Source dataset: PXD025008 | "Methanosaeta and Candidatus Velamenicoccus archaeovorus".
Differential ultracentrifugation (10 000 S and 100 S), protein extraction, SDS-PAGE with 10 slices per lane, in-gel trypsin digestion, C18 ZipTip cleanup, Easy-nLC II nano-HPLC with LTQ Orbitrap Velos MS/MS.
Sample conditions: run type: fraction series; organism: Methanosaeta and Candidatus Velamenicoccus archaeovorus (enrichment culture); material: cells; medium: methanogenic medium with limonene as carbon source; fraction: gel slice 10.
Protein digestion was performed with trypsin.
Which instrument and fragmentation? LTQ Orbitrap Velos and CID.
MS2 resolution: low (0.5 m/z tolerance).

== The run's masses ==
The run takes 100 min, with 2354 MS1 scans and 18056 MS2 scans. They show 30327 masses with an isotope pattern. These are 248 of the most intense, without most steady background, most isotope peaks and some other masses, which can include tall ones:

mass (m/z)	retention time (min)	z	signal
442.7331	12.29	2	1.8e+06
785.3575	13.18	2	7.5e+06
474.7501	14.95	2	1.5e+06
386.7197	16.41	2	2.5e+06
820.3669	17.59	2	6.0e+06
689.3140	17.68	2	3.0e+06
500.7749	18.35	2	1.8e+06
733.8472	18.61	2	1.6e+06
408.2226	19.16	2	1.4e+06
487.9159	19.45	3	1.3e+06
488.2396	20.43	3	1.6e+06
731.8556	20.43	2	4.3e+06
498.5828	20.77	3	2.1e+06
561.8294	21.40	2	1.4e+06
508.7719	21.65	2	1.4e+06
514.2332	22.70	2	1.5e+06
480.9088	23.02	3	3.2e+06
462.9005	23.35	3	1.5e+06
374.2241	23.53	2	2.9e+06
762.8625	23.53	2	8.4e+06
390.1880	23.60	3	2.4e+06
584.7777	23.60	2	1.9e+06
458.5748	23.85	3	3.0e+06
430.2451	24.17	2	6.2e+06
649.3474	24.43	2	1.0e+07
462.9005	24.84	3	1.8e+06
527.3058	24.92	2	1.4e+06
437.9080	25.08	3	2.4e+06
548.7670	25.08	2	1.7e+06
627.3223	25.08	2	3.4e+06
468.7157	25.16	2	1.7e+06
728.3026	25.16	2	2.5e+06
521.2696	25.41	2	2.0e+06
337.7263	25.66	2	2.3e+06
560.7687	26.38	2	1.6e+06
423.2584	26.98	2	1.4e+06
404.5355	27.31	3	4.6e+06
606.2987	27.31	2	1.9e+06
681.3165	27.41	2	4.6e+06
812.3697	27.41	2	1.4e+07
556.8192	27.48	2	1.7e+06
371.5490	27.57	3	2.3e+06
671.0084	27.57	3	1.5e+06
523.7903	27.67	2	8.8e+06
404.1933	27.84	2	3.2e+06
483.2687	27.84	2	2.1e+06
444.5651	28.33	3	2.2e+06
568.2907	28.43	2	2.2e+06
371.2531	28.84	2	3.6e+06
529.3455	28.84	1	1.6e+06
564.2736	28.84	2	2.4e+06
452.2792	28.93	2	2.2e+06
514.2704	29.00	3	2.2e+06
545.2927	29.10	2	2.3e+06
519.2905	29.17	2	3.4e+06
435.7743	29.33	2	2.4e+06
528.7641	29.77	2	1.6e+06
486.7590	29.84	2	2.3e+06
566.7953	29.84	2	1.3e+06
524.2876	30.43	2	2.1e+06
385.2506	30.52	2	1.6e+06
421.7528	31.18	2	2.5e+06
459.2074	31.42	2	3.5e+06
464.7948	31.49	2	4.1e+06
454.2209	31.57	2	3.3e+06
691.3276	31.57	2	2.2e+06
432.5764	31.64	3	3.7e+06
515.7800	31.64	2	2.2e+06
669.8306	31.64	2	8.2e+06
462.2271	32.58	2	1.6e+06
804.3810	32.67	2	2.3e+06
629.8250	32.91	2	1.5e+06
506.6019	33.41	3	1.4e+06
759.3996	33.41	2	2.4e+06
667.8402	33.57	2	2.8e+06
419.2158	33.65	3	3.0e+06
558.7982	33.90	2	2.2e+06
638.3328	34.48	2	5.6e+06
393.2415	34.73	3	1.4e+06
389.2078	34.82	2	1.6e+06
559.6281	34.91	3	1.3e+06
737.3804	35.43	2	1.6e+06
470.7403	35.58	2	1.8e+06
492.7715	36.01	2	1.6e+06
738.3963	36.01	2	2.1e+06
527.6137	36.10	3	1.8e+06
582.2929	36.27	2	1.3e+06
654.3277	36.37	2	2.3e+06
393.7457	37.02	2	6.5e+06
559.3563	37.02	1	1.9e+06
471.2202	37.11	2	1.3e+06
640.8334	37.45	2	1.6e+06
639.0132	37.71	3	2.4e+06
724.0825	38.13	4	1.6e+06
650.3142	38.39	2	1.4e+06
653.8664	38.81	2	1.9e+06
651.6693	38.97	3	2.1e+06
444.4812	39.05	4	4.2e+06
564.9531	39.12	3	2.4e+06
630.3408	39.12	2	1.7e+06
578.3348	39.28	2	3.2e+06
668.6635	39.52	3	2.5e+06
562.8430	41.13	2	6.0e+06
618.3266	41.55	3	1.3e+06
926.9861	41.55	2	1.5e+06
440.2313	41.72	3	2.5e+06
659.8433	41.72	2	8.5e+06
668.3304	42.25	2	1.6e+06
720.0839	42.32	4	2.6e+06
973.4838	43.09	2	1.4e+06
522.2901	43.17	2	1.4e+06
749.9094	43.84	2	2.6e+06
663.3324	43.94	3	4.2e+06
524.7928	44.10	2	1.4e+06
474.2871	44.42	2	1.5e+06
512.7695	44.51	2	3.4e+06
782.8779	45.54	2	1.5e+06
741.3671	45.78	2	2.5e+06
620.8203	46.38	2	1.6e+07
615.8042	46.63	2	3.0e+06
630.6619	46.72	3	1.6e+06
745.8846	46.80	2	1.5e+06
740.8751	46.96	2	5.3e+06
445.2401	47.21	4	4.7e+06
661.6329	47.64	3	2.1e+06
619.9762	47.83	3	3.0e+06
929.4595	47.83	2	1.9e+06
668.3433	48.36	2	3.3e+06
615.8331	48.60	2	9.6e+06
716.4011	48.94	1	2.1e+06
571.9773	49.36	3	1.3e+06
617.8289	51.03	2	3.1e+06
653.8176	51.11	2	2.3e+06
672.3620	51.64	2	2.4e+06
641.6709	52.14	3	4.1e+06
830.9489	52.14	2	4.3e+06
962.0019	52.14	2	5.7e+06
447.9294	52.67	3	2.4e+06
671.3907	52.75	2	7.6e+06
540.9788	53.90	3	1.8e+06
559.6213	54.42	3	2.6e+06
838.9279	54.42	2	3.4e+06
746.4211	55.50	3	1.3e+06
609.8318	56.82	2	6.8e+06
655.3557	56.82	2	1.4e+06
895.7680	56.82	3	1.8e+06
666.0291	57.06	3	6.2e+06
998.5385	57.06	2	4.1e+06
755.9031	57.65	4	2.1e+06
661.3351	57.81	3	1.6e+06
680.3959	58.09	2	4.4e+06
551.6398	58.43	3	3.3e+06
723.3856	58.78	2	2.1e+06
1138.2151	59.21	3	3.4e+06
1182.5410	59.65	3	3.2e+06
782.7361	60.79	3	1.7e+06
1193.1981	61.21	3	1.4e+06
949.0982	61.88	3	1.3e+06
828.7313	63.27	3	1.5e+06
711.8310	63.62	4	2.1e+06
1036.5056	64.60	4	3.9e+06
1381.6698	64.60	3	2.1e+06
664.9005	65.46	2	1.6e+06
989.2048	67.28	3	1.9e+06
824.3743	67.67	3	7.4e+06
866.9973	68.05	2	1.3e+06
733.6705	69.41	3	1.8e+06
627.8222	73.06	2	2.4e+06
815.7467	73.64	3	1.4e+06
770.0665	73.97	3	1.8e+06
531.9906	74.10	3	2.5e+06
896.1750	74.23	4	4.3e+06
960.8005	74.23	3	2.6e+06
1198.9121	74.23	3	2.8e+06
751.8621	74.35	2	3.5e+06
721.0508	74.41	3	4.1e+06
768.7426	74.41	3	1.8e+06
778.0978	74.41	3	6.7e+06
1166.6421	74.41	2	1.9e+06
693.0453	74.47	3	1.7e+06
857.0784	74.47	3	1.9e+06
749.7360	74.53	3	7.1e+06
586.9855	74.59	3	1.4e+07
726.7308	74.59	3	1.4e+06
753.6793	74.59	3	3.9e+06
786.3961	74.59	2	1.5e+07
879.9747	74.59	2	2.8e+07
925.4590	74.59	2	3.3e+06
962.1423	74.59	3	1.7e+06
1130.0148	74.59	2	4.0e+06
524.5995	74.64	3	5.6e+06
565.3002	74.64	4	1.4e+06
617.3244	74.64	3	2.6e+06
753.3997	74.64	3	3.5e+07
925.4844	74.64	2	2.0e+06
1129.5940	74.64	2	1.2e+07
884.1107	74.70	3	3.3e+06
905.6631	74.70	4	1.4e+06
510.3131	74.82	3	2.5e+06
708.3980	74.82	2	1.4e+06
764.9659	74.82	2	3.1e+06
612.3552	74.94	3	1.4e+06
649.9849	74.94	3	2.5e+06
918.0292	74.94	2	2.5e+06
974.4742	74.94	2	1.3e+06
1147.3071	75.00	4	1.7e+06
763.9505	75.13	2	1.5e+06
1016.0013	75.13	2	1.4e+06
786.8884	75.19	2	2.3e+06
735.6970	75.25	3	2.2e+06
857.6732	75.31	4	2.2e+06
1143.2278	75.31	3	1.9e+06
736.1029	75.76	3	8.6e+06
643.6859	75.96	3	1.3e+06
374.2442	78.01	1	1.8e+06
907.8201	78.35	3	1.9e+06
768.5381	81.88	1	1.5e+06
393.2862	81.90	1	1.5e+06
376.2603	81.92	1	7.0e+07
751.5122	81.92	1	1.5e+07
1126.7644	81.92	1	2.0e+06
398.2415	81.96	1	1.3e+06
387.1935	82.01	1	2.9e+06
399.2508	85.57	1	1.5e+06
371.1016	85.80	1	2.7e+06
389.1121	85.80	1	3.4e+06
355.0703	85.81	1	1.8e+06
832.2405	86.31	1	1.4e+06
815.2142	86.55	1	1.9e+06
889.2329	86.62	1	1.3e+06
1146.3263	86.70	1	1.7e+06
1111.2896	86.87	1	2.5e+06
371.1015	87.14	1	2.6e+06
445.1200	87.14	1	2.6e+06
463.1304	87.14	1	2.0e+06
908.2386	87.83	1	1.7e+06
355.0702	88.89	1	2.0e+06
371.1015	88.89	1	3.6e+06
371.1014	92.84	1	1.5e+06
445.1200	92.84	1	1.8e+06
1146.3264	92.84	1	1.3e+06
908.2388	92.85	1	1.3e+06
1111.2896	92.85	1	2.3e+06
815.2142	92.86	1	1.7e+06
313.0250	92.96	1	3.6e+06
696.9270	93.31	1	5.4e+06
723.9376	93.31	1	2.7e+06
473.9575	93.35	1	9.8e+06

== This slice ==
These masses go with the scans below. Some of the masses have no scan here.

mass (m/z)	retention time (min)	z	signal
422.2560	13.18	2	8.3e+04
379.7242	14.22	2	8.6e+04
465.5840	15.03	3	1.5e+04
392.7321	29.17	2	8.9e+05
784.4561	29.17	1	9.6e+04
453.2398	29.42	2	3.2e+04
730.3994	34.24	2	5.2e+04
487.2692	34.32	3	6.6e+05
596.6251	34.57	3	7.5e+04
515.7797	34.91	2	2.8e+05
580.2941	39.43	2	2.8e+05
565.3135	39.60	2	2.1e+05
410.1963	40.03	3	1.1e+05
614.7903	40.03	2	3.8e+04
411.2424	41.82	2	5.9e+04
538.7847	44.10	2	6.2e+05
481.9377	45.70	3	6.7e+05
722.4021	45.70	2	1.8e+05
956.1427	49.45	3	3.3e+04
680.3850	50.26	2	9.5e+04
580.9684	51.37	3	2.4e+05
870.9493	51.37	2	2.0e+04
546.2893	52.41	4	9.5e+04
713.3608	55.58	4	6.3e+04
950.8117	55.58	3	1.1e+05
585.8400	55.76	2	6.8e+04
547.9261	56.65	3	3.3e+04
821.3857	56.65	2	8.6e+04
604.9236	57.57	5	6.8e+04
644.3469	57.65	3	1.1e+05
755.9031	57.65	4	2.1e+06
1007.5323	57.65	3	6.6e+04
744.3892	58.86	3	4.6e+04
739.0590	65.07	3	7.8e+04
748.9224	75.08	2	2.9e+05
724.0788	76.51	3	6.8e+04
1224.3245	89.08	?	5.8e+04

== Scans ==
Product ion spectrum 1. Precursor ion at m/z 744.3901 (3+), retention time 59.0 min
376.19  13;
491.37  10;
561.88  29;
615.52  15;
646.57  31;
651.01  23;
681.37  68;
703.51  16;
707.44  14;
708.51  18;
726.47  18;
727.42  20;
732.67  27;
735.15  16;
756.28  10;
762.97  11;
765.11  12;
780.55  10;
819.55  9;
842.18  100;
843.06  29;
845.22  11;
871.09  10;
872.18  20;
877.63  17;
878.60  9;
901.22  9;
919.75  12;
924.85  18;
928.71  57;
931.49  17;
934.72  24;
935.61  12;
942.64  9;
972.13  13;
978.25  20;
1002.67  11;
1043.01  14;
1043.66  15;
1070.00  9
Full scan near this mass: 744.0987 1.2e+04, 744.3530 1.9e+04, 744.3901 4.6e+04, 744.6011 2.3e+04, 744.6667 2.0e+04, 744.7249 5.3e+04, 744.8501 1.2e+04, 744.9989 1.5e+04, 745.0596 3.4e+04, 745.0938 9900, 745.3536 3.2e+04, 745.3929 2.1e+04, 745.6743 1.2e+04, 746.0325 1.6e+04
Possible sequences:
#1 DIM[+15.9949]TRPVITADADLDVLSAAK | 99%
Assignments:
  376.19 y(4) or b(3)
  615.52 b(11) 2+
  651.01 b(12) 2+
  703.51 y(7)
  708.51 b(13) 2+
  765.11 b(14) 2+
  872.18 b(16) 2+
  919.75 b(17)-H2O 2+ or y(18)-H2O 2+
  928.71 y(18) 2+ or b(17) 2+
  931.49 y(9)
  942.64 b(8)
  972.13 b(18) 2+
  1002.67 y(10)
  1043.01 b(20) 2+
  1043.66 b(9)

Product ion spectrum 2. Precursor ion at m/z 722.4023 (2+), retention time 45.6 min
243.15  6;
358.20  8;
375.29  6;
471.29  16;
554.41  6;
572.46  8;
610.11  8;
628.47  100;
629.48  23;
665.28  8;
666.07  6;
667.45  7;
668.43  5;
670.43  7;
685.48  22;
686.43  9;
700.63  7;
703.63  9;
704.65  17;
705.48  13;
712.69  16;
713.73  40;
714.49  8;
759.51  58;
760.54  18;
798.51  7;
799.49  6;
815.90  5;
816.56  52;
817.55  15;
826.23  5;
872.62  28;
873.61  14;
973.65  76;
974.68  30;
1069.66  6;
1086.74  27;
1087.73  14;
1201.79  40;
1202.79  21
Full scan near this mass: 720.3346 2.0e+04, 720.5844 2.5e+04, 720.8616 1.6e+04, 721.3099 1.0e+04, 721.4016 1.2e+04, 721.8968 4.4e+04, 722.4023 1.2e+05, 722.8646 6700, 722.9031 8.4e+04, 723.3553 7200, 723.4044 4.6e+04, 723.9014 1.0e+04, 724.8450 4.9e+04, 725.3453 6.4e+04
Possible sequences:
#1 NKDITLMPGVSIR | 99%
Assignments:
  243.15 b(2)
  358.20 b(3)
  375.29 y(3)
  471.29 b(4)
  554.41 b(5)-H2O
  572.46 b(5)
  628.47 y(6)
  629.48 y(6) isotope
  667.45 b(6)-H2O
  685.48 b(6)
  686.43 b(6) isotope
  713.73 prec-H2O 2+
  759.51 y(7)
  760.54 y(7) isotope
  798.51 b(7)-H2O
  816.56 b(7)
  817.55 b(7) isotope
  872.62 y(8)
  873.61 y(8) isotope
  973.65 y(9)
  974.68 y(9) isotope
  1086.74 y(10)
  1087.73 y(10) isotope
  1201.79 y(11)
  1202.79 y(11) isotope

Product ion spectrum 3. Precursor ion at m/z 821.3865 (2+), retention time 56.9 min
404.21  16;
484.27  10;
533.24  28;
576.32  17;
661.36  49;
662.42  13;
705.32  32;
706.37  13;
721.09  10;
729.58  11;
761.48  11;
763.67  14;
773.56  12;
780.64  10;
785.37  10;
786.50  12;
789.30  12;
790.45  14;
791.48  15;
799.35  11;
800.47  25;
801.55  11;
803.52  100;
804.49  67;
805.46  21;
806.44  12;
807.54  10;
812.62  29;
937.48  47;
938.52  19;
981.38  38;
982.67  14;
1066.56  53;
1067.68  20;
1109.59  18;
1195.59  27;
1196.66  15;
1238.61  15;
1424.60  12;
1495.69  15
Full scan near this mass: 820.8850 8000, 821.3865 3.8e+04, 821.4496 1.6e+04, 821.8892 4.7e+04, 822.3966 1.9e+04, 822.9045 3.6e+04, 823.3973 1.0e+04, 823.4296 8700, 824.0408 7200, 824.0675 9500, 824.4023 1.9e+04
Possible sequences:
#1 LADFEELYQEDAAK | 99%
Assignments:
  404.21 y(4)
  533.24 y(5)
  576.32 b(5)
  661.36 y(6)
  662.42 y(6) isotope
  705.32 b(6)
  706.37 b(6) isotope
  729.58 y(12) 2+
  790.45 a(7)
  800.47 b(7)-H2O
  801.55 b(7)-H2O isotope
  812.62 prec-H2O 2+
  937.48 y(8)
  938.52 y(8) isotope
  981.38 b(8)
  1066.56 y(9)
  1067.68 y(9) isotope
  1109.59 b(9)
  1195.59 y(10)
  1196.66 y(10) isotope
  1238.61 b(10)
  1424.60 b(12)
  1495.69 b(13)

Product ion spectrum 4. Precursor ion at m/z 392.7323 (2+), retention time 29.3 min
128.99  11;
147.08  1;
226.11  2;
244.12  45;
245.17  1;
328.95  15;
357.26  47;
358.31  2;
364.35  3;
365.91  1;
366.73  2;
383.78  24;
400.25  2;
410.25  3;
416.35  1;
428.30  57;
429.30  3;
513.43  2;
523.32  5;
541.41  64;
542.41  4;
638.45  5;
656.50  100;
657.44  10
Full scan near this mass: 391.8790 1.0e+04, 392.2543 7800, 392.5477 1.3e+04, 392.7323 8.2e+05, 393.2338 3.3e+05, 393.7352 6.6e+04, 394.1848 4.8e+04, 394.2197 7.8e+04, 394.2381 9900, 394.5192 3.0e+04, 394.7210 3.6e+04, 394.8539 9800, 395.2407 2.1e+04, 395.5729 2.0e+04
Possible sequences:
#1 GADLALPK | 99%
Assignments:
  128.99 b(2)
  244.12 y(2) or b(3)
  328.95 y(6) 2+
  357.26 y(3) or b(4)
  364.35 y(7) 2+
  383.78 prec-H2O 2+
  410.25 b(5)-H2O
  428.30 y(4)
  429.30 y(4) isotope
  541.41 y(5)
  542.41 y(5) isotope
  656.50 y(6)
  657.44 y(6) isotope

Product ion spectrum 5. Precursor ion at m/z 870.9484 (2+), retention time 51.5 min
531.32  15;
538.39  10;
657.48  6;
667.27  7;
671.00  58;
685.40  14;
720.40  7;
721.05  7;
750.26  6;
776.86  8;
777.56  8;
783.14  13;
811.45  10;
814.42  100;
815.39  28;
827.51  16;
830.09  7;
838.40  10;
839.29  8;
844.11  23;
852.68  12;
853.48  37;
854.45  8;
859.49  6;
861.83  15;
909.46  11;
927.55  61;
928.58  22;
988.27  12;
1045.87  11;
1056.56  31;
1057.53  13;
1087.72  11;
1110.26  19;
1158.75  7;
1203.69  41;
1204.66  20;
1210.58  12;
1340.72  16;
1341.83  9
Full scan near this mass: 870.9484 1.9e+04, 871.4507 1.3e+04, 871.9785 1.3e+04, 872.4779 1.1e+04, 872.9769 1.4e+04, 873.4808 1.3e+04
Possible sequences:
#1 TSIVHFEIPADDIQR | 99%
Assignments:
  531.32 y(4)
  538.39 b(5)
  657.48 a(6)
  667.27 b(6)-H2O
  671.00 y(11) 2+
  685.40 b(6)
  720.40 y(12) 2+
  776.86 y(13) 2+
  811.45 y(14)-H2O 2+
  814.42 y(7)
  815.39 y(7) isotope
  861.83 prec-H2O 2+
  909.46 y(8)-H2O or b(8)-H2O
  927.55 y(8)
  928.58 y(8) isotope
  1056.56 y(9)
  1057.53 y(9) isotope
  1203.69 y(10)
  1204.66 y(10) isotope
  1210.58 b(11)
  1340.72 y(11)
  1341.83 y(11) isotope

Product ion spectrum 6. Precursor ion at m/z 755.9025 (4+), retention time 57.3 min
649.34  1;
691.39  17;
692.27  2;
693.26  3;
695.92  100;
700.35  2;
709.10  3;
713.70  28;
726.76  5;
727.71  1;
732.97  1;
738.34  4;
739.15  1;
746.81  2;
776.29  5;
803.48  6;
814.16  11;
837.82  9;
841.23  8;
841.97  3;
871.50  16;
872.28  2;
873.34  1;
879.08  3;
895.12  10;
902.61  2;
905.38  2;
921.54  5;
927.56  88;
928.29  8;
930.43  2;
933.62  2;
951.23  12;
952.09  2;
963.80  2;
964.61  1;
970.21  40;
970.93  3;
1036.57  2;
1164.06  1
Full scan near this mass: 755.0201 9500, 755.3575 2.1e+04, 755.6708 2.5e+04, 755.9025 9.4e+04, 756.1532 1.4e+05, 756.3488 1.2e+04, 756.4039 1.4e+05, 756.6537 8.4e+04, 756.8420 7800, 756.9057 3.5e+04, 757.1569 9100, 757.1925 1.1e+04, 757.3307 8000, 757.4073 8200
Possible sequences:
#1 IGAPATAIIDTAGAEKADLIVVGSHGESGATK | 90%
Assignments:
  814.16 y(25) 3+
  837.82 y(26) 3+
  871.50 y(27) 3+
  895.12 y(28) 3+
  905.38 b(10)-H2O
  927.56 y(29) 3+
  951.23 y(30) 3+
  970.21 y(31) 3+

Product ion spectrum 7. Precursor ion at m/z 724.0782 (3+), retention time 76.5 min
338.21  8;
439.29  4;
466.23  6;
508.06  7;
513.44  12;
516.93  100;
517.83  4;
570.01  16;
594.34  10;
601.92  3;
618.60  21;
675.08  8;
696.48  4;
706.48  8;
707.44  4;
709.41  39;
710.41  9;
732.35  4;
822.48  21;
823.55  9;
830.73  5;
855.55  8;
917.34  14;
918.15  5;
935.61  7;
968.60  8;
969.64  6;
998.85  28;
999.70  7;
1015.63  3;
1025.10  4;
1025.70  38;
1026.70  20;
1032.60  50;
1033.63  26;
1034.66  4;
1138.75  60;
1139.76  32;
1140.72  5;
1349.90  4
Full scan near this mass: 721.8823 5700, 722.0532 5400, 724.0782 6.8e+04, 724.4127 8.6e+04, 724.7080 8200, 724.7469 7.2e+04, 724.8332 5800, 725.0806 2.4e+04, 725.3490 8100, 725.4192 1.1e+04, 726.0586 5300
Possible sequences:
#1 LPIGIFDVIGLPLLDQQYR | 99%
Assignments:
  338.21 y(2)
  466.23 y(3)
  513.44 b(10) 2+
  516.93 y(8) 2+
  570.01 b(11) 2+
  594.34 y(4)
  601.92 y(10) 2+
  618.60 b(12) 2+
  675.08 b(13) 2+
  709.41 y(5)
  710.41 y(5) isotope
  822.48 y(6)
  823.55 y(6) isotope
  855.55 b(8)
  917.34 b(17) 2+
  935.61 y(7)
  968.60 b(9)
  969.64 b(9) isotope
  998.85 b(18) 2+
  1015.63 y(8)-NH3
  1025.70 b(10)
  1026.70 b(10) isotope
  1032.60 y(8)
  1033.63 y(8) isotope
  1138.75 b(11)
  1139.76 b(11) isotope

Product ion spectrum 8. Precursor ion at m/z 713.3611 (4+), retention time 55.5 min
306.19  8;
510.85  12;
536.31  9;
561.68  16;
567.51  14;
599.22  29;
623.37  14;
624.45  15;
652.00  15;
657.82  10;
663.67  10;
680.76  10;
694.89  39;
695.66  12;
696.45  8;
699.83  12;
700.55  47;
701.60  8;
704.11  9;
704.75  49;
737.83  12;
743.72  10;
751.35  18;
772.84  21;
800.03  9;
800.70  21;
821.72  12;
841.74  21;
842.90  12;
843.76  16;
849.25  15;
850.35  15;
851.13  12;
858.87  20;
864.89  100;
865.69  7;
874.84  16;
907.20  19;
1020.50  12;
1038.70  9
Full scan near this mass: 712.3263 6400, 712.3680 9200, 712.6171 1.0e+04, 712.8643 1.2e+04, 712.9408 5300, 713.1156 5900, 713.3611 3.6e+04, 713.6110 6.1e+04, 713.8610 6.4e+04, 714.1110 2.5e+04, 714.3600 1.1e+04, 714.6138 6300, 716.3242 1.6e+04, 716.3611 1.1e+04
Possible sequences:
#1 LQEQLSESIKPTMITIGTEQSTEMR | 90%
Assignments:
  306.19 y(2)
  536.31 y(4)
  623.37 y(5)
  743.72 b(13) 2+
  751.35 y(6)
  841.74 b(15)-H2O 2+
  907.20 b(16) 2+
  1020.50 y(9)-H2O
  1038.70 y(9)

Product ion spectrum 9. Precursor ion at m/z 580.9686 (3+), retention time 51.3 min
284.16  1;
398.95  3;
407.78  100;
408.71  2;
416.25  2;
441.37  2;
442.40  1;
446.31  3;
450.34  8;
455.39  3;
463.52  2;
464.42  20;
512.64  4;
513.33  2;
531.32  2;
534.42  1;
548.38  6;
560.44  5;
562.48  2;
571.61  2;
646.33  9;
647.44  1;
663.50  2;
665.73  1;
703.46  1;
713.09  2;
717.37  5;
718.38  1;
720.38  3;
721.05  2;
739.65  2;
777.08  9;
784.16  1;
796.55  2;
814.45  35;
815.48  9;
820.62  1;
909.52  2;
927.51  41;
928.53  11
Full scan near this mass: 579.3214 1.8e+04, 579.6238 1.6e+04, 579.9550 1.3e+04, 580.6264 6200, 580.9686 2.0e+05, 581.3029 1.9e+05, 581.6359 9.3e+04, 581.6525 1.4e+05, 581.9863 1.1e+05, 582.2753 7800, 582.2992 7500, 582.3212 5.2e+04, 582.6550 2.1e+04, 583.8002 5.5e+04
Possible sequences:
#1 TSIVHFEIPADDIQR | 99%
Assignments:
  407.78 y(7) 2+ or b(7) 2+
  416.25 y(3)
  464.42 y(8) 2+ or b(8) 2+
  531.32 y(4)
  548.38 b(10) 2+
  646.33 y(5)
  647.44 y(5) isotope
  663.50 b(12) 2+
  717.37 y(6)
  718.38 y(6) isotope
  777.08 y(13) 2+
  814.45 y(7) or b(7)
  927.51 y(8) or b(8)

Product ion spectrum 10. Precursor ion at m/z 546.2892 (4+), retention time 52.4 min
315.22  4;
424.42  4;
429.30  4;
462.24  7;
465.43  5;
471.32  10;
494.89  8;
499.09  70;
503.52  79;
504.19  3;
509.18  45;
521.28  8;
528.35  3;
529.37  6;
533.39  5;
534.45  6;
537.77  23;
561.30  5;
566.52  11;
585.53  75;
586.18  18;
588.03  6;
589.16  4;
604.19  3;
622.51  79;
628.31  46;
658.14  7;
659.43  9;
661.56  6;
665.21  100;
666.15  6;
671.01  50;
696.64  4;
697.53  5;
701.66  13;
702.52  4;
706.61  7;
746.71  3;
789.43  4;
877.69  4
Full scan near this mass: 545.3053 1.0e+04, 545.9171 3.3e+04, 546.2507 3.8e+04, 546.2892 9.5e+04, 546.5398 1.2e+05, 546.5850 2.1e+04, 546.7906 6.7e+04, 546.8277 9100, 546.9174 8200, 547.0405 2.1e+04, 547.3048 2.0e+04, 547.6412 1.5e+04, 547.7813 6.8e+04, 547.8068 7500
Possible sequences:
#1 TAQQGGDLGFHQNLADLIKR | 80%
#2 none of these | 20%
Assignments:
  429.30 b(4)
  471.32 y(12) 3+
  509.18 y(13) 3+
  529.37 y(4)
  566.52 y(15) 3+
  585.53 y(16) 3+
  628.31 y(17) 3+
  658.14 b(7)
  671.01 y(18) 3+
  706.61 y(12) 2+
  877.69 y(16) 2+

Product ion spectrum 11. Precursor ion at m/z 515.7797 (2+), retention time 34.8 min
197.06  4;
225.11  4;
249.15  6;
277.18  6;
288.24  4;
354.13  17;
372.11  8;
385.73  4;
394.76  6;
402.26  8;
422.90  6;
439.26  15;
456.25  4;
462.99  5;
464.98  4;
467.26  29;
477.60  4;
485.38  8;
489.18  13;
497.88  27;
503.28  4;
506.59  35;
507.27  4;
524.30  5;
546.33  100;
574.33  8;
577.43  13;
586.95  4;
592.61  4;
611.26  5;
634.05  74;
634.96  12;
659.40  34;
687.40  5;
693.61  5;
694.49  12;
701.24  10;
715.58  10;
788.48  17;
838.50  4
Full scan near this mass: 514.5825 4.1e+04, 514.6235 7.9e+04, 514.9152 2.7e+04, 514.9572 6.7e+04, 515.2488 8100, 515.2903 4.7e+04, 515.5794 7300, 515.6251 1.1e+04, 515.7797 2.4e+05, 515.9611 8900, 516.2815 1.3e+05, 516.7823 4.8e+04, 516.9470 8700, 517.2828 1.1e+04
Possible sequences:
#1 EIEIGSNLR | 99%
Assignments:
  225.11 b(2)-H2O
  288.24 y(2)
  354.13 b(3)-H2O
  372.11 b(3)
  394.76 y(7) 2+
  402.26 y(3)
  467.26 b(4)-H2O
  485.38 b(4)
  489.18 y(4)
  506.59 prec-H2O 2+
  524.30 b(5)-H2O
  546.33 y(5)
  611.26 b(6)-H2O
  659.40 y(6)
  788.48 y(7)
  838.50 b(8)-H2O

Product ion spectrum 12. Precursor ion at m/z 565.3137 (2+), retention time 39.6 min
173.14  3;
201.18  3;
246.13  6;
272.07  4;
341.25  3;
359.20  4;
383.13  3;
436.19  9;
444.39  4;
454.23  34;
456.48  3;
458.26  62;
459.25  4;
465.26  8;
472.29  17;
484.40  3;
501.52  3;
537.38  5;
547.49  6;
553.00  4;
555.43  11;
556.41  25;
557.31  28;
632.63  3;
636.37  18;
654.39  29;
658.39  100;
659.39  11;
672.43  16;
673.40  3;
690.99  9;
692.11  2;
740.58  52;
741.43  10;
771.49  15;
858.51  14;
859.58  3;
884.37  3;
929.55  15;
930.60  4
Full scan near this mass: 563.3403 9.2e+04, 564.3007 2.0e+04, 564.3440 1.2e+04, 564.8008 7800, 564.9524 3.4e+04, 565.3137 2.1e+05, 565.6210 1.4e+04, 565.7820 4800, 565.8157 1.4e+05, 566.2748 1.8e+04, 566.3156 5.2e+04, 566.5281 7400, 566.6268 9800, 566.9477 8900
Possible sequences:
#1 SLASITVPDAR | 99%
Assignments:
  173.14 a(2)
  201.18 b(2)
  246.13 y(2)
  272.07 b(3)
  341.25 b(4)-H2O
  359.20 b(4)
  444.39 a(5)
  454.23 b(5)-H2O
  458.26 y(4)
  459.25 y(4) isotope
  465.26 y(9) 2+
  472.29 b(5)
  555.43 b(6)-H2O
  556.41 prec-H2O 2+
  557.31 y(5)
  654.39 b(7)-H2O
  658.39 y(6)
  659.39 y(6) isotope
  672.43 b(7)
  673.40 b(7) isotope
  771.49 y(7)
  858.51 y(8)
  859.58 y(8) isotope
  884.37 b(9)
  929.55 y(9)
  930.60 y(9) isotope

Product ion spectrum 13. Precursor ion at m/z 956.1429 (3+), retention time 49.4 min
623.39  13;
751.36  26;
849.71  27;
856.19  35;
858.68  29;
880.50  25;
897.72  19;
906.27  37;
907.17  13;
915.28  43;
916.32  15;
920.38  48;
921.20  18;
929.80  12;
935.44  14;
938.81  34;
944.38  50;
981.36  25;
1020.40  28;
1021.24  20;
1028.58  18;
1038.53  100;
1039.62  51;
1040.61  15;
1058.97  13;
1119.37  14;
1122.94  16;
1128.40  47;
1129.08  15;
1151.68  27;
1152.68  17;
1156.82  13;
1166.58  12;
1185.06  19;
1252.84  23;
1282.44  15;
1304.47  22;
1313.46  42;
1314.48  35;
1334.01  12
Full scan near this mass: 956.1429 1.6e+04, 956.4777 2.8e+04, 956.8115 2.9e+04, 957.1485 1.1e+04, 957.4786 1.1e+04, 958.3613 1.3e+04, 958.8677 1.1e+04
Relative to scan 8, this peptide measures about 15.99 Da heavier. The peaks in common include scan 8's y(5), y(6) and y(9). Moved by the same mass, divided by the ion's charge: scan 8's b(16) 2+ to 915.28.
Possible sequences:
#1 LQEQLSESIKPTM[+15.9949]ITIGTEQSTEMR | 99%
Assignments:
  623.39 y(5)
  751.36 y(6)
  849.71 b(15)-H2O 2+
  856.19 y(15) 2+
  858.68 b(15) 2+
  880.50 y(7)
  906.27 b(16)-H2O 2+
  915.28 b(16) 2+
  920.38 y(16) 2+
  981.36 y(8)
  1020.40 y(18) 2+ or y(9)-H2O
  1028.58 b(9)
  1038.53 y(9)
  1039.62 y(9) isotope
  1058.97 b(19) 2+
  1122.94 b(20) 2+
  1128.40 y(20) 2+
  1151.68 y(10)
  1152.68 y(10) isotope
  1156.82 b(10)
  1166.58 b(21) 2+
  1185.06 y(21) 2+
  1252.84 y(11)
  1313.46 y(23) 2+

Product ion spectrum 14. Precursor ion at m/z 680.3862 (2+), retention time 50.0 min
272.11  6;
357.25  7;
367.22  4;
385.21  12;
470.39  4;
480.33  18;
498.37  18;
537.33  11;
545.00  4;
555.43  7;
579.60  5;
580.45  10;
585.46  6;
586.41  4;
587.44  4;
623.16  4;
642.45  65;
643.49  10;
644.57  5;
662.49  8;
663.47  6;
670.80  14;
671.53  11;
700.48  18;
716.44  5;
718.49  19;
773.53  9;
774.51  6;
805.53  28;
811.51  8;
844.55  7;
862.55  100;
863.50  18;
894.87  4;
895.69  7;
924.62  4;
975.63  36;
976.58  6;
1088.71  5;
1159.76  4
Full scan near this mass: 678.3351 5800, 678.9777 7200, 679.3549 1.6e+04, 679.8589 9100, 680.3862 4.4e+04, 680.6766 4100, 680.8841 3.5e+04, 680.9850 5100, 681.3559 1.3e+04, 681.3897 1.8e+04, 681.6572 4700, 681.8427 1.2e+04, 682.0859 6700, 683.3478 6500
Possible sequences:
#1 TVAILGYPEQIR | 99%
Assignments:
  272.11 b(3)
  357.25 a(4)
  367.22 b(4)-H2O
  385.21 b(4)
  470.39 a(5)
  480.33 b(5)-H2O
  498.37 b(5)
  537.33 b(6)-H2O
  545.00 y(9) 2+
  555.43 b(6)
  580.45 y(10) 2+
  642.45 y(5)
  643.49 y(5) isotope
  671.53 prec-H2O 2+
  700.48 b(7)-H2O
  718.49 b(7)
  805.53 y(6)
  844.55 y(7)-H2O
  862.55 y(7)
  863.50 y(7) isotope
  975.63 y(8)
  976.58 y(8) isotope
  1088.71 y(9)
  1159.76 y(10)

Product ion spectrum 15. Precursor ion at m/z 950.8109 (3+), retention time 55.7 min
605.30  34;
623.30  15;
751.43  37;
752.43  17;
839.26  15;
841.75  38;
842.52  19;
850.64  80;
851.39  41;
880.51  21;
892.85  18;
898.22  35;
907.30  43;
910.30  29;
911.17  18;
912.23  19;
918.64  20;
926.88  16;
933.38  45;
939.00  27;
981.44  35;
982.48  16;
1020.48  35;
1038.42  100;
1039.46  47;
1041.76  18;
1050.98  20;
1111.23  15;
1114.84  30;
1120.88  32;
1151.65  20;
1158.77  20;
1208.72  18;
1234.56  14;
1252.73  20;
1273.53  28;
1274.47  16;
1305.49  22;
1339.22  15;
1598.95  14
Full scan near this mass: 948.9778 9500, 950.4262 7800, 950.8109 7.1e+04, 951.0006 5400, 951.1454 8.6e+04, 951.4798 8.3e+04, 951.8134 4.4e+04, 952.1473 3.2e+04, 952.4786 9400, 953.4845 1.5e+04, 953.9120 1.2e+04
The same neutral mass as scan 8, in a different charge state and at about the same time. Recurring here: scan 8's b(16) 2+, y(5), y(6) and y(9).
Possible sequences:
#1 LQEQLSESIKPTMITIGTEQSTEMR | 90%
Assignments:
  623.30 y(5)
  751.43 y(6)
  752.43 y(6) isotope
  841.75 b(15)-H2O 2+
  850.64 b(15) 2+
  880.51 y(7)
  898.22 b(16)-H2O 2+
  907.30 b(16) 2+
  912.23 y(16) 2+
  981.44 y(8)
  982.48 y(8) isotope
  1020.48 y(9)-H2O
  1038.42 y(9)
  1039.46 y(9) isotope
  1041.76 b(19)-H2O 2+
  1050.98 b(19) 2+
  1111.23 y(20)-H2O 2+
  1114.84 b(20) 2+
  1151.65 y(10)
  1208.72 b(22) 2+
  1234.56 y(11)-H2O
  1252.73 y(11)
  1273.53 b(23) 2+
  1305.49 y(23) 2+
  1598.95 b(14)

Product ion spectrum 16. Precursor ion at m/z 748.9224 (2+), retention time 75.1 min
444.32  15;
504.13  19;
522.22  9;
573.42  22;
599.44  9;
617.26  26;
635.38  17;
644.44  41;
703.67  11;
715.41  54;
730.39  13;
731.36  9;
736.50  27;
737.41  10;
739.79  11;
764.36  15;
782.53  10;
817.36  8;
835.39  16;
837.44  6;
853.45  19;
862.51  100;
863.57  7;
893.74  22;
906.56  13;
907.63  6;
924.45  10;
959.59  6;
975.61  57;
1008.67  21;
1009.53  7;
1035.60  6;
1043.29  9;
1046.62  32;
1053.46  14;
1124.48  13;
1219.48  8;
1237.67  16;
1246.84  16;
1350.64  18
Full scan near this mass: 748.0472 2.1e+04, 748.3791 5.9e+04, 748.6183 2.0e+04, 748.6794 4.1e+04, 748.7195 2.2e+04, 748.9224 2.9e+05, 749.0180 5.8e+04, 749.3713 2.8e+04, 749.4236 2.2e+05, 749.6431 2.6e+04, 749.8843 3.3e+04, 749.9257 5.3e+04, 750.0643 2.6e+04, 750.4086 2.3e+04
Possible sequences:
#1 SYSLALFAAEALLK | 99%
Assignments:
  444.32 y(4)
  504.13 b(5)-H2O
  522.22 b(5)
  573.42 y(5)
  617.26 b(6)-H2O
  635.38 b(6)
  644.44 y(6)
  715.41 y(7)
  739.79 prec-H2O 2+
  764.36 b(7)-H2O
  782.53 b(7)
  835.39 b(8)-H2O
  853.45 b(8)
  862.51 y(8)
  863.57 y(8) isotope
  906.56 b(9)-H2O
  907.63 b(9)-H2O isotope
  924.45 b(9)
  975.61 y(9)
  1035.60 b(10)-H2O
  1046.62 y(10)
  1053.46 b(10)
  1124.48 b(11)
  1237.67 b(12)
  1246.84 y(12)
  1350.64 b(13)

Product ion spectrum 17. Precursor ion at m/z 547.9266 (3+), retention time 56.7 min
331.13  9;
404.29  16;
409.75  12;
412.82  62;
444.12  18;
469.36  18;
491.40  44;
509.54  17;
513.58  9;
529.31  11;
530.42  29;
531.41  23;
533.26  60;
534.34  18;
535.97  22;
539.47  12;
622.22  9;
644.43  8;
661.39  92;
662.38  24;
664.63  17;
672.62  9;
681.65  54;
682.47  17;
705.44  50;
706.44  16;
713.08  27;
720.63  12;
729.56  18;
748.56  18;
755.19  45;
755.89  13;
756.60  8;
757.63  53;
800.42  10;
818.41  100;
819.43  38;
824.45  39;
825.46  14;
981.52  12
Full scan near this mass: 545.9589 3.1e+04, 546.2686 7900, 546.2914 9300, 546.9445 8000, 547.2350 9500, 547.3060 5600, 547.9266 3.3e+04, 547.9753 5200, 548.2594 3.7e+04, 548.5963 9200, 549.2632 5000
Same neutral mass as scan 3, at another charge and at about the same time. Recurring here: scan 3's b(6), b(8), y(4), y(5), y(6) and y(12) 2+.
Possible sequences:
#1 LADFEELYQEDAAK | 90%
Assignments:
  404.29 y(4)
  409.75 b(7) 2+
  412.82 y(7) 2+
  469.36 y(8) 2+
  491.40 b(8) 2+
  533.26 y(5)
  534.34 y(5) isotope
  661.39 y(6)
  662.38 y(6) isotope
  705.44 b(6)
  706.44 b(6) isotope
  713.08 b(12) 2+
  729.56 y(12) 2+
  748.56 b(13) 2+
  800.42 b(7)-H2O
  818.41 b(7)
  819.43 b(7) isotope
  824.45 y(7)
  825.46 y(7) isotope
  981.52 b(8)

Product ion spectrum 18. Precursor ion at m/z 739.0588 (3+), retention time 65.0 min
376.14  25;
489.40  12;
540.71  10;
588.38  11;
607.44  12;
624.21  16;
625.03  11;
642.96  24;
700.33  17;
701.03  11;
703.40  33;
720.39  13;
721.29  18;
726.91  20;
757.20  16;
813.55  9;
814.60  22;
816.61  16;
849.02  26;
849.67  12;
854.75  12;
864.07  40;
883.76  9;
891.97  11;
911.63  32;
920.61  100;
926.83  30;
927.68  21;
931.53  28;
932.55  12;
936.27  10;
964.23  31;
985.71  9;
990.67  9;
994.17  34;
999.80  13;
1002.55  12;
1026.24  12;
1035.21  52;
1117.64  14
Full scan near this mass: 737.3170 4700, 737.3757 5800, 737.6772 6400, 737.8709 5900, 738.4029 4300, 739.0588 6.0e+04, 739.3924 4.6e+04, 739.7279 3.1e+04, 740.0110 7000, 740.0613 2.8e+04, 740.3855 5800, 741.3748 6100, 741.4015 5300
Compared with scan 1, this peptide measures about 15.99 Da lighter. Recurring here: that scan's y(7), y(9) and y(10). Shifted by that mass, divided by the ion's charge: scan 1's b(11) 2+ to 607.44, b(12) 2+ to 642.96, b(13) 2+ to 700.33, b(14) 2+ to 757.20, b(16) 2+ to 864.07.
Possible sequences:
#1 DIMTRPVITADADLDVLSAAK | 99%
Assignments:
  376.14 y(4)
  489.40 y(5)
  588.38 y(6)
  607.44 b(11) 2+
  642.96 b(12) 2+
  700.33 b(13) 2+
  703.40 y(7)
  757.20 b(14) 2+
  813.55 b(7)
  814.60 b(15) 2+
  816.61 y(8)
  864.07 b(16) 2+
  911.63 b(17)-H2O 2+
  920.61 b(17) 2+
  931.53 y(9)
  932.55 y(9) isotope
  964.23 b(18) 2+
  990.67 b(19)-H2O 2+
  994.17 y(19) 2+
  999.80 b(19) 2+
  1002.55 y(10)
  1026.24 b(20)-H2O 2+
  1035.21 b(20) 2+
  1117.64 y(11)

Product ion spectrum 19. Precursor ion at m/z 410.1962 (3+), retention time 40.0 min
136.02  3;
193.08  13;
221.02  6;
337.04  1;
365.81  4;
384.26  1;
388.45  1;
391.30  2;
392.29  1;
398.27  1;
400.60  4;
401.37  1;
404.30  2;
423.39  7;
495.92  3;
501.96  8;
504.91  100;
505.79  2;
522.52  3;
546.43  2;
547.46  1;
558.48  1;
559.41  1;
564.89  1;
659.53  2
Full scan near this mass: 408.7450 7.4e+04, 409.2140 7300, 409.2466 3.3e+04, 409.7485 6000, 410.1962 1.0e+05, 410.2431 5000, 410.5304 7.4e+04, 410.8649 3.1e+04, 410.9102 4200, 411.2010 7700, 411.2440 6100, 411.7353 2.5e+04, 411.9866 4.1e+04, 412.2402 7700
Possible sequences:
#1 GYYDGLTFHR | 90%
Assignments:
  136.02 imm Y
  193.08 a(2)
  221.02 b(2)
  365.81 y(6) 2+
  423.39 y(7) 2+
  495.92 y(8)-H2O 2+
  504.91 y(8) 2+

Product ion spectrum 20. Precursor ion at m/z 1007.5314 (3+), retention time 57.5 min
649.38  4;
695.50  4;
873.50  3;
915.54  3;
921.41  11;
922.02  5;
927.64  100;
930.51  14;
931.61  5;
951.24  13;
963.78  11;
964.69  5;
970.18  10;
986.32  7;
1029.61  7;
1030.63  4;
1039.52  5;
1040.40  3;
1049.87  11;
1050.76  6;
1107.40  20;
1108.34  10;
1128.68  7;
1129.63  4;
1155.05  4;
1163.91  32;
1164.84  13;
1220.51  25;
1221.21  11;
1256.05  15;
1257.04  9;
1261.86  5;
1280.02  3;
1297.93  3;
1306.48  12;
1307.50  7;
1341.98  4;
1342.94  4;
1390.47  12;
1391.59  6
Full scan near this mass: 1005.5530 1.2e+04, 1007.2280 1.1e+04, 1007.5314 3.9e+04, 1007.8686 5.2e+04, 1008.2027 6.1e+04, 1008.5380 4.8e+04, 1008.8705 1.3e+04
The same neutral mass as scan 6, in a different charge state and at about the same time. Recurring here: scan 6's y(29) 3+, y(30) 3+ and y(31) 3+.
Possible sequences:
#1 IGAPATAIIDTAGAEKADLIVVGSHGESGATK | 90%
Assignments:
  649.38 y(7)
  695.50 b(8)
  873.50 y(9)
  927.64 y(29) 3+
  930.51 y(10)
  931.61 y(10) isotope
  951.24 y(30) 3+
  963.78 y(20) 2+
  970.18 y(31) 3+
  1029.61 y(11)
  1030.63 y(11) isotope
  1049.87 y(22) 2+
  1107.40 y(23) 2+
  1128.68 y(12)
  1129.63 y(12) isotope
  1163.91 y(24) 2+
  1220.51 y(25) 2+
  1256.05 y(26) 2+
  1280.02 b(27) 2+
  1306.48 y(27) 2+
  1341.98 y(28) 2+
  1342.94 b(29)-H2O 2+
  1390.47 y(29) 2+

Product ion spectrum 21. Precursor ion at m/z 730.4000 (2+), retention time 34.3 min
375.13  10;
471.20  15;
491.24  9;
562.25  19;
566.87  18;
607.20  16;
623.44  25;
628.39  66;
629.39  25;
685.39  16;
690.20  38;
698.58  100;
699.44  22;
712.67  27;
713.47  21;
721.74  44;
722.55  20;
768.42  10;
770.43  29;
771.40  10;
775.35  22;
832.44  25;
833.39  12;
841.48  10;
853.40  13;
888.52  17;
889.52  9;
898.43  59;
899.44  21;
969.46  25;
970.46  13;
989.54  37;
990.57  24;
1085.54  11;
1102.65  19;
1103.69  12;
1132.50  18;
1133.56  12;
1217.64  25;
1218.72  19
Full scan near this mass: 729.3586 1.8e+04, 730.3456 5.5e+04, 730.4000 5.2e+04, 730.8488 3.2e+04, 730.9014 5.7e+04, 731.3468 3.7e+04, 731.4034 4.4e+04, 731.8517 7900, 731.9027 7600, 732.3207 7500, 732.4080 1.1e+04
Compared with scan 2, this peptide measures about 16.00 Da heavier. The peaks in common include that scan's b(4), b(6), y(3) and y(6). Moved by the same mass: that scan's b(7) to 832.44, y(7) to 775.35, y(8) to 888.52, y(9) to 989.54, y(10) to 1102.65.
Possible sequences:
#1 NKDITLM[+15.9949]PGVSIR | 99%
Assignments:
  375.13 y(3)
  471.20 b(4)
  628.39 y(6)
  629.39 y(6) isotope
  685.39 b(6)
  721.74 prec-H2O 2+
  775.35 y(7)
  832.44 b(7)
  833.39 b(7) isotope
  888.52 y(8)
  889.52 y(8) isotope
  969.46 b(9)-NH3
  970.46 b(9)-NH3 isotope
  989.54 y(9)
  990.57 y(9) isotope
  1085.54 b(10)
  1102.65 y(10)
  1103.69 y(10) isotope
  1217.64 y(11)
  1218.72 y(11) isotope

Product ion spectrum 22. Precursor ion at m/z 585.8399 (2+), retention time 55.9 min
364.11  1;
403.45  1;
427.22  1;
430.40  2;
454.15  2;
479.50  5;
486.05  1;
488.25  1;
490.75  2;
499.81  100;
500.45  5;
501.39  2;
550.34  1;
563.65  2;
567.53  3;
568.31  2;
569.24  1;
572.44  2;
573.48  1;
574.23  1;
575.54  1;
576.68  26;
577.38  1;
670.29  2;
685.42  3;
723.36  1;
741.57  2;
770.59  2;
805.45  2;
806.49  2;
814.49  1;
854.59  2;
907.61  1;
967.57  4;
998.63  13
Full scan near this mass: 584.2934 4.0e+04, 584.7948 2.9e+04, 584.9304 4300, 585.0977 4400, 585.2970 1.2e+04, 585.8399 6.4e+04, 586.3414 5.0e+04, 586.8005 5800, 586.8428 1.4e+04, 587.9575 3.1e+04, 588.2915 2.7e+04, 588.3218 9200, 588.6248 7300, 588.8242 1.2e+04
Possible sequences:
#1 ATPSEIAALLGK | 99%
Assignments:
  499.81 y(10) 2+
  572.44 y(6)
  573.48 y(6) isotope
  576.68 prec-H2O 2+
  670.29 b(7)
  685.42 y(7)
  854.59 b(9)
  967.57 b(10)
  998.63 y(10)

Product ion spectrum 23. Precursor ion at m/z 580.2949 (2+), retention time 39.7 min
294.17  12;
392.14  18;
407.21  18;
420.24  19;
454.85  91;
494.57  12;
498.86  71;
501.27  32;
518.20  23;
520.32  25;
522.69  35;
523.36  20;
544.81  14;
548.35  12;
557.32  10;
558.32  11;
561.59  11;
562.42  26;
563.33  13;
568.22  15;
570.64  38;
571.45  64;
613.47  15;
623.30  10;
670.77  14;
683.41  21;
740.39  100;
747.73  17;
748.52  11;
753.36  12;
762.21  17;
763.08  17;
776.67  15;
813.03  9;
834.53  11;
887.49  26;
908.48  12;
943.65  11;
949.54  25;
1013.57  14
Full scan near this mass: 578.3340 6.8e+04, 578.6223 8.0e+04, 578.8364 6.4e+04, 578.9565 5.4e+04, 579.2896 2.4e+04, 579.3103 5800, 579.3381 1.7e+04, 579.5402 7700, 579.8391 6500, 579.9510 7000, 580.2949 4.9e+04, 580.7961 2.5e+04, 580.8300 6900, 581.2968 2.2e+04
Possible sequences:
#1 ASNFGYIIM[+15.9949]K | 99%
Assignments:
  294.17 y(2)
  392.14 a(4)
  407.21 y(3)
  420.24 b(4)
  501.27 y(8) 2+
  520.32 y(4)
  544.81 y(9) 2+
  571.45 prec-H2O 2+
  623.30 b(6)-NH3
  683.41 y(5)
  740.39 y(6)
  753.36 b(7)
  887.49 y(7)
  1013.57 b(9)

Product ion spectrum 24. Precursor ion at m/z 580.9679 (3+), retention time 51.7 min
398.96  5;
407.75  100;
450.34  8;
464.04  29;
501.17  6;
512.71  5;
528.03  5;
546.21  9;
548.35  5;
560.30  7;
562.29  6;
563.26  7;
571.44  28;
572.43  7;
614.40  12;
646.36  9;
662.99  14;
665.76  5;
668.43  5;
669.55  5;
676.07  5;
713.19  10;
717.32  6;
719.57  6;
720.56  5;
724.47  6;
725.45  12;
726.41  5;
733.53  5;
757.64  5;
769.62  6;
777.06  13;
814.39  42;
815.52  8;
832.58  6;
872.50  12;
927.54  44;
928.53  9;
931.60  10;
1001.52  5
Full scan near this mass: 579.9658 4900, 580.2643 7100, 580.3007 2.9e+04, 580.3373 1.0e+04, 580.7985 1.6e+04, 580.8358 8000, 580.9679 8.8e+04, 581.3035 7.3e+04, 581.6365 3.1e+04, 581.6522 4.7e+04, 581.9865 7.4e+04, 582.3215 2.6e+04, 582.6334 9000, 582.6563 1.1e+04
Same precursor as scan 9 and at about the same time. Shared peaks include that scan's b(10) 2+, y(5), y(6) and y(13) 2+.
Possible sequences:
#1 TSIVHFEIPADDIQR | 99%
Assignments:
  407.75 y(7) 2+ or b(7) 2+
  464.04 y(8) 2+ or b(8) 2+
  548.35 b(10) 2+
  646.36 y(5)
  717.32 y(6)
  777.06 y(13) 2+
  814.39 y(7) or b(7)
  927.54 y(8) or b(8)

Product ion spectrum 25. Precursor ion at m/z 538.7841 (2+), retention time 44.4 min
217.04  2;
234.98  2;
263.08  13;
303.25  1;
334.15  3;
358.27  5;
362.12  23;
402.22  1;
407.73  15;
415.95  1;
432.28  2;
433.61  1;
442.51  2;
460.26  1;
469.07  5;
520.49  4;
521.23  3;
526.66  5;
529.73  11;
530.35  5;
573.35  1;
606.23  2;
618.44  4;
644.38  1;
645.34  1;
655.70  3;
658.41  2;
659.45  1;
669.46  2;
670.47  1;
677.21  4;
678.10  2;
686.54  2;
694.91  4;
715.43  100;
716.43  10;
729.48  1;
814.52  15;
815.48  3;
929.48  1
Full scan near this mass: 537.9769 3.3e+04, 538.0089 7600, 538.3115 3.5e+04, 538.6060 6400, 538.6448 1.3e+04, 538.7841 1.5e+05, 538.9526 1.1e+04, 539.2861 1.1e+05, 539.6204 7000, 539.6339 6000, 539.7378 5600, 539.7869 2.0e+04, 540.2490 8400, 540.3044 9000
Possible sequences:
#1 FDVPADLATK | 99%
Assignments:
  263.08 b(2)
  334.15 a(3)
  358.27 y(7) 2+
  362.12 b(3)
  407.73 y(8) 2+
  432.28 y(4)
  529.73 prec-H2O 2+
  618.44 y(6)
  715.43 y(7)
  716.43 y(7) isotope
  814.52 y(8)
  815.48 y(8) isotope

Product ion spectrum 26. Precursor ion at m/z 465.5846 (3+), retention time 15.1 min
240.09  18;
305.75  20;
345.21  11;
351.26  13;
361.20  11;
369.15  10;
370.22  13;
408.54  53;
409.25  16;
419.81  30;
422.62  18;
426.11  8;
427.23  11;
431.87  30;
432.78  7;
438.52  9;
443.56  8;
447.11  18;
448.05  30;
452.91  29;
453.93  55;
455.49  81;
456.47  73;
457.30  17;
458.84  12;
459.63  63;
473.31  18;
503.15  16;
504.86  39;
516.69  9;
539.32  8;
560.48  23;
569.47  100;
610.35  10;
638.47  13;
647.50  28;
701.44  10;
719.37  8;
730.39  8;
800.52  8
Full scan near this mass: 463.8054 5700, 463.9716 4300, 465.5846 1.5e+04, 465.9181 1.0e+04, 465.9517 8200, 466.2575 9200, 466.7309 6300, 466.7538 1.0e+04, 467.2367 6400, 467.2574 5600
Possible sequences:
#1 EKEVAVEHQGLR | 99%
Assignments:
  240.09 b(2)-H2O
  305.75 y(5) 2+
  345.21 y(3)
  369.15 b(3)-H2O
  419.81 y(7) 2+
  452.91 b(8)-H2O 2+
  455.49 y(8) 2+
  459.63 prec-H2O 3+
  473.31 y(4)
  504.86 y(9) 2+
  539.32 b(5)-H2O
  569.47 y(10) 2+
  610.35 y(5)

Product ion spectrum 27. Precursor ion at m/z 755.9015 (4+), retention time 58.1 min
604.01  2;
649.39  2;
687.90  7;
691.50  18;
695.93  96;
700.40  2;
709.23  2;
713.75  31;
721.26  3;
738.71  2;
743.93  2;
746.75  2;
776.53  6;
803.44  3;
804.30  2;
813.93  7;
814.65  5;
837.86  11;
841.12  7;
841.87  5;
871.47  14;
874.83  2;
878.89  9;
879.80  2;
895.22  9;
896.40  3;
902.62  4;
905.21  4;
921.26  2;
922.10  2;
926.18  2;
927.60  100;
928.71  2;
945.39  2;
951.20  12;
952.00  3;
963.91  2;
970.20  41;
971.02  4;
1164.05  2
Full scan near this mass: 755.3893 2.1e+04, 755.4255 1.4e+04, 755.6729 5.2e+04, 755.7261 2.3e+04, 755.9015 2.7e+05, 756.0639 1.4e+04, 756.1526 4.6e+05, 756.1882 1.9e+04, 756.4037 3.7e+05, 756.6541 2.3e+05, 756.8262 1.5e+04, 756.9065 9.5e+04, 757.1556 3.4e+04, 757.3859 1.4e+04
Same precursor as scan 6. Shared peaks include scan 6's y(26) 3+, y(27) 3+, y(28) 3+, y(29) 3+, y(30) 3+ and y(31) 3+.
Possible sequences:
#1 IGAPATAIIDTAGAEKADLIVVGSHGESGATK | 90%
Assignments:
  776.53 b(17) 2+
  837.86 y(26) 3+
  871.47 y(27) 3+
  895.22 y(28) 3+
  927.60 y(29) 3+
  951.20 y(30) 3+
  970.20 y(31) 3+

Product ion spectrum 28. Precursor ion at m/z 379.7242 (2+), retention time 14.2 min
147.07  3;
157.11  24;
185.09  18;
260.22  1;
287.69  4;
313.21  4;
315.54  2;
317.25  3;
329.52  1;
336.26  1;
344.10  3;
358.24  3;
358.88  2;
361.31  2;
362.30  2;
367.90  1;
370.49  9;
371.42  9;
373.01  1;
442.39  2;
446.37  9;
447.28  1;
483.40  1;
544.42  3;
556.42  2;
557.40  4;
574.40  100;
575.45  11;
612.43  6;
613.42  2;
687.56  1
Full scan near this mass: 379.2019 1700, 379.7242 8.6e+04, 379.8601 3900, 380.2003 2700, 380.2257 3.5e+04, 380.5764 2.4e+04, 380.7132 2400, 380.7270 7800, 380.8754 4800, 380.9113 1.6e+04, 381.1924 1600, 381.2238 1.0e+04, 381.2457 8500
Possible sequences:
#1 AIQEGIK | 98%
Assignments:
  147.07 y(1)
  157.11 a(2)
  185.09 b(2)
  287.69 y(5) 2+
  313.21 b(3)
  317.25 y(3)
  344.10 y(6) 2+
  370.49 prec-H2O 2+
  446.37 y(4)
  447.28 y(4) isotope
  557.40 y(5)-NH3
  574.40 y(5)
  575.45 y(5) isotope
  612.43 b(6)
  613.42 b(6) isotope

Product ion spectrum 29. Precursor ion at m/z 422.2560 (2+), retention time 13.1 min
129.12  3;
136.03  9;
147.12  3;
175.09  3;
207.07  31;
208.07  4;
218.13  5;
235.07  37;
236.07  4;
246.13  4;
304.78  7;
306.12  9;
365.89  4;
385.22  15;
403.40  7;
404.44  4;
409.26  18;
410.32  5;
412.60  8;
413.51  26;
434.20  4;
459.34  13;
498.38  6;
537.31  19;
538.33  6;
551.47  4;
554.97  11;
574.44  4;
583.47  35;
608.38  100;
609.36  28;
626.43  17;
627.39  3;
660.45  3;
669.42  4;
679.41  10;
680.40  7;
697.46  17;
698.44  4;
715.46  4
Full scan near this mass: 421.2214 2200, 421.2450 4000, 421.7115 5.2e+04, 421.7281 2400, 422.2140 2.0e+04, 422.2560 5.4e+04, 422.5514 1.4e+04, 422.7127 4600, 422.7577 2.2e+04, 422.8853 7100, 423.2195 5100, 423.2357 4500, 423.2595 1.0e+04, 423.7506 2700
Possible sequences:
#1 RLDIQAK | 85%
#2 none of these | 15%
Assignments:
  147.12 y(1)
  218.13 y(2)
  385.22 b(3)
  413.51 prec-H2O 2+
  459.34 y(4)
  498.38 b(4)
  574.44 y(5)
  608.38 b(5)-H2O
  626.43 b(5)
  627.39 b(5) isotope
  679.41 b(6)-H2O
  697.46 b(6)
  698.44 b(6) isotope

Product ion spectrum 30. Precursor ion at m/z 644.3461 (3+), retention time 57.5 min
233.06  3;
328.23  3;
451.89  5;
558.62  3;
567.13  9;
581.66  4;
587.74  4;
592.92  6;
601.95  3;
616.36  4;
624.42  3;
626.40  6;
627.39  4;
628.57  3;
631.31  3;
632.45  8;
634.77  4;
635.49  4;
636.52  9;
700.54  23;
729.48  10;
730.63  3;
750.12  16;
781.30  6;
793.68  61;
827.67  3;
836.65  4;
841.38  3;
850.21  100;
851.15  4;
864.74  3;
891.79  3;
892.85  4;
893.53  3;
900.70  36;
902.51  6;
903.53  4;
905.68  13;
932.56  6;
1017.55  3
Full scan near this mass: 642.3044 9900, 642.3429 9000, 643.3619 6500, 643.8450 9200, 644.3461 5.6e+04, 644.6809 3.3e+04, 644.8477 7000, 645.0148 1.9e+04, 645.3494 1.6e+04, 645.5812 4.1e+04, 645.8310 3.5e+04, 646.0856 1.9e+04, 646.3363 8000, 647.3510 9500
Possible sequences:
#1 MTISVQGDRDVLEQVIK | 99%
Assignments:
  233.06 b(2)
  328.23 b(3)-H2O
  567.13 y(15) 3+
  601.95 b(11) 2+
  616.36 y(5)
  632.45 a(6)
  636.52 y(11) 2+
  700.54 y(12) 2+
  729.48 y(6)
  730.63 y(6) isotope
  750.12 y(13) 2+
  793.68 y(14) 2+
  836.65 b(15) 2+
  850.21 y(15) 2+
  900.70 y(16) 2+

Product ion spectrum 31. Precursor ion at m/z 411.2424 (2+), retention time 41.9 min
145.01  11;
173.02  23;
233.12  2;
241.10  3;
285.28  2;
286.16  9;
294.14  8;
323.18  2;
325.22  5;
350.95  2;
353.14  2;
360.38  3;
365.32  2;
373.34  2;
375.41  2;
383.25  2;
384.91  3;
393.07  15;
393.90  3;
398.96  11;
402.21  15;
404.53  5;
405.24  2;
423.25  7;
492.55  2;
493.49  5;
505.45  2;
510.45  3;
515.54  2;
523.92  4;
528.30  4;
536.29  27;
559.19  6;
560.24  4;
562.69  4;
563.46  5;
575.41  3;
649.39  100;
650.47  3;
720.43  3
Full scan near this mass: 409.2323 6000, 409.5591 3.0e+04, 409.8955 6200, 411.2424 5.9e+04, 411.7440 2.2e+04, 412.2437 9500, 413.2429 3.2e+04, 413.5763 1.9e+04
Possible sequences:
#1 TALLEFK | 99%
Assignments:
  145.01 a(2)
  173.02 b(2)
  286.16 b(3)
  294.14 y(2)
  325.22 y(5) 2+
  402.21 prec-H2O 2+
  405.24 y(3)-H2O
  423.25 y(3)
  528.30 b(5)
  536.29 y(4)
  649.39 y(5)
  650.47 y(5) isotope
  720.43 y(6)

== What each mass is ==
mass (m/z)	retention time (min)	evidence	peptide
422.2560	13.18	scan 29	RLDIQAK
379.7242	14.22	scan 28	AIQEGIK
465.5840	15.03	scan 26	EKEVAVEHQGLR
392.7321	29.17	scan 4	GADLALPK
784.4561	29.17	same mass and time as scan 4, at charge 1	GADLALPK
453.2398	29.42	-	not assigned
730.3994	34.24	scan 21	NKDITLM[+15.9949]PGVSIR
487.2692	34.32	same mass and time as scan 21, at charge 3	NKDITLM[+15.9949]PGVSIR
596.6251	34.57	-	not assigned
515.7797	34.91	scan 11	EIEIGSNLR
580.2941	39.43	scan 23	ASNFGYIIM[+15.9949]K
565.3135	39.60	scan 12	SLASITVPDAR
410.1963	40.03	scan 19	GYYDGLTFHR
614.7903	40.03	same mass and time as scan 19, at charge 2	GYYDGLTFHR
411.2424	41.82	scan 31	TALLEFK
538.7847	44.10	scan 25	FDVPADLATK
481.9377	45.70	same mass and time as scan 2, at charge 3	NKDITLMPGVSIR
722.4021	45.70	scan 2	NKDITLMPGVSIR
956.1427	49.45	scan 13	LQEQLSESIKPTM[+15.9949]ITIGTEQSTEMR
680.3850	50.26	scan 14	TVAILGYPEQIR
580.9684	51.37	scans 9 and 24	TSIVHFEIPADDIQR
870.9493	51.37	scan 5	TSIVHFEIPADDIQR
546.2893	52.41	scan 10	TAQQGGDLGFHQNLADLIKR (uncertain)
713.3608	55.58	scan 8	LQEQLSESIKPTMITIGTEQSTEMR
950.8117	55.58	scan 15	LQEQLSESIKPTMITIGTEQSTEMR
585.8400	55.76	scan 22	ATPSEIAALLGK
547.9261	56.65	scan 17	LADFEELYQEDAAK
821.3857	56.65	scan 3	LADFEELYQEDAAK
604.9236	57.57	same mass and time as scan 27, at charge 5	IGAPATAIIDTAGAEKADLIVVGSHGESGATK
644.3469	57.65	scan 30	MTISVQGDRDVLEQVIK
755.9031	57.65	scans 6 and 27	IGAPATAIIDTAGAEKADLIVVGSHGESGATK
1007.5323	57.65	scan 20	IGAPATAIIDTAGAEKADLIVVGSHGESGATK
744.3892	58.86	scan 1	DIM[+15.9949]TRPVITADADLDVLSAAK
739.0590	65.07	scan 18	DIMTRPVITADADLDVLSAAK
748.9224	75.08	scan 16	SYSLALFAAEALLK
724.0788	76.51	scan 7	LPIGIFDVIGLPLLDQQYR
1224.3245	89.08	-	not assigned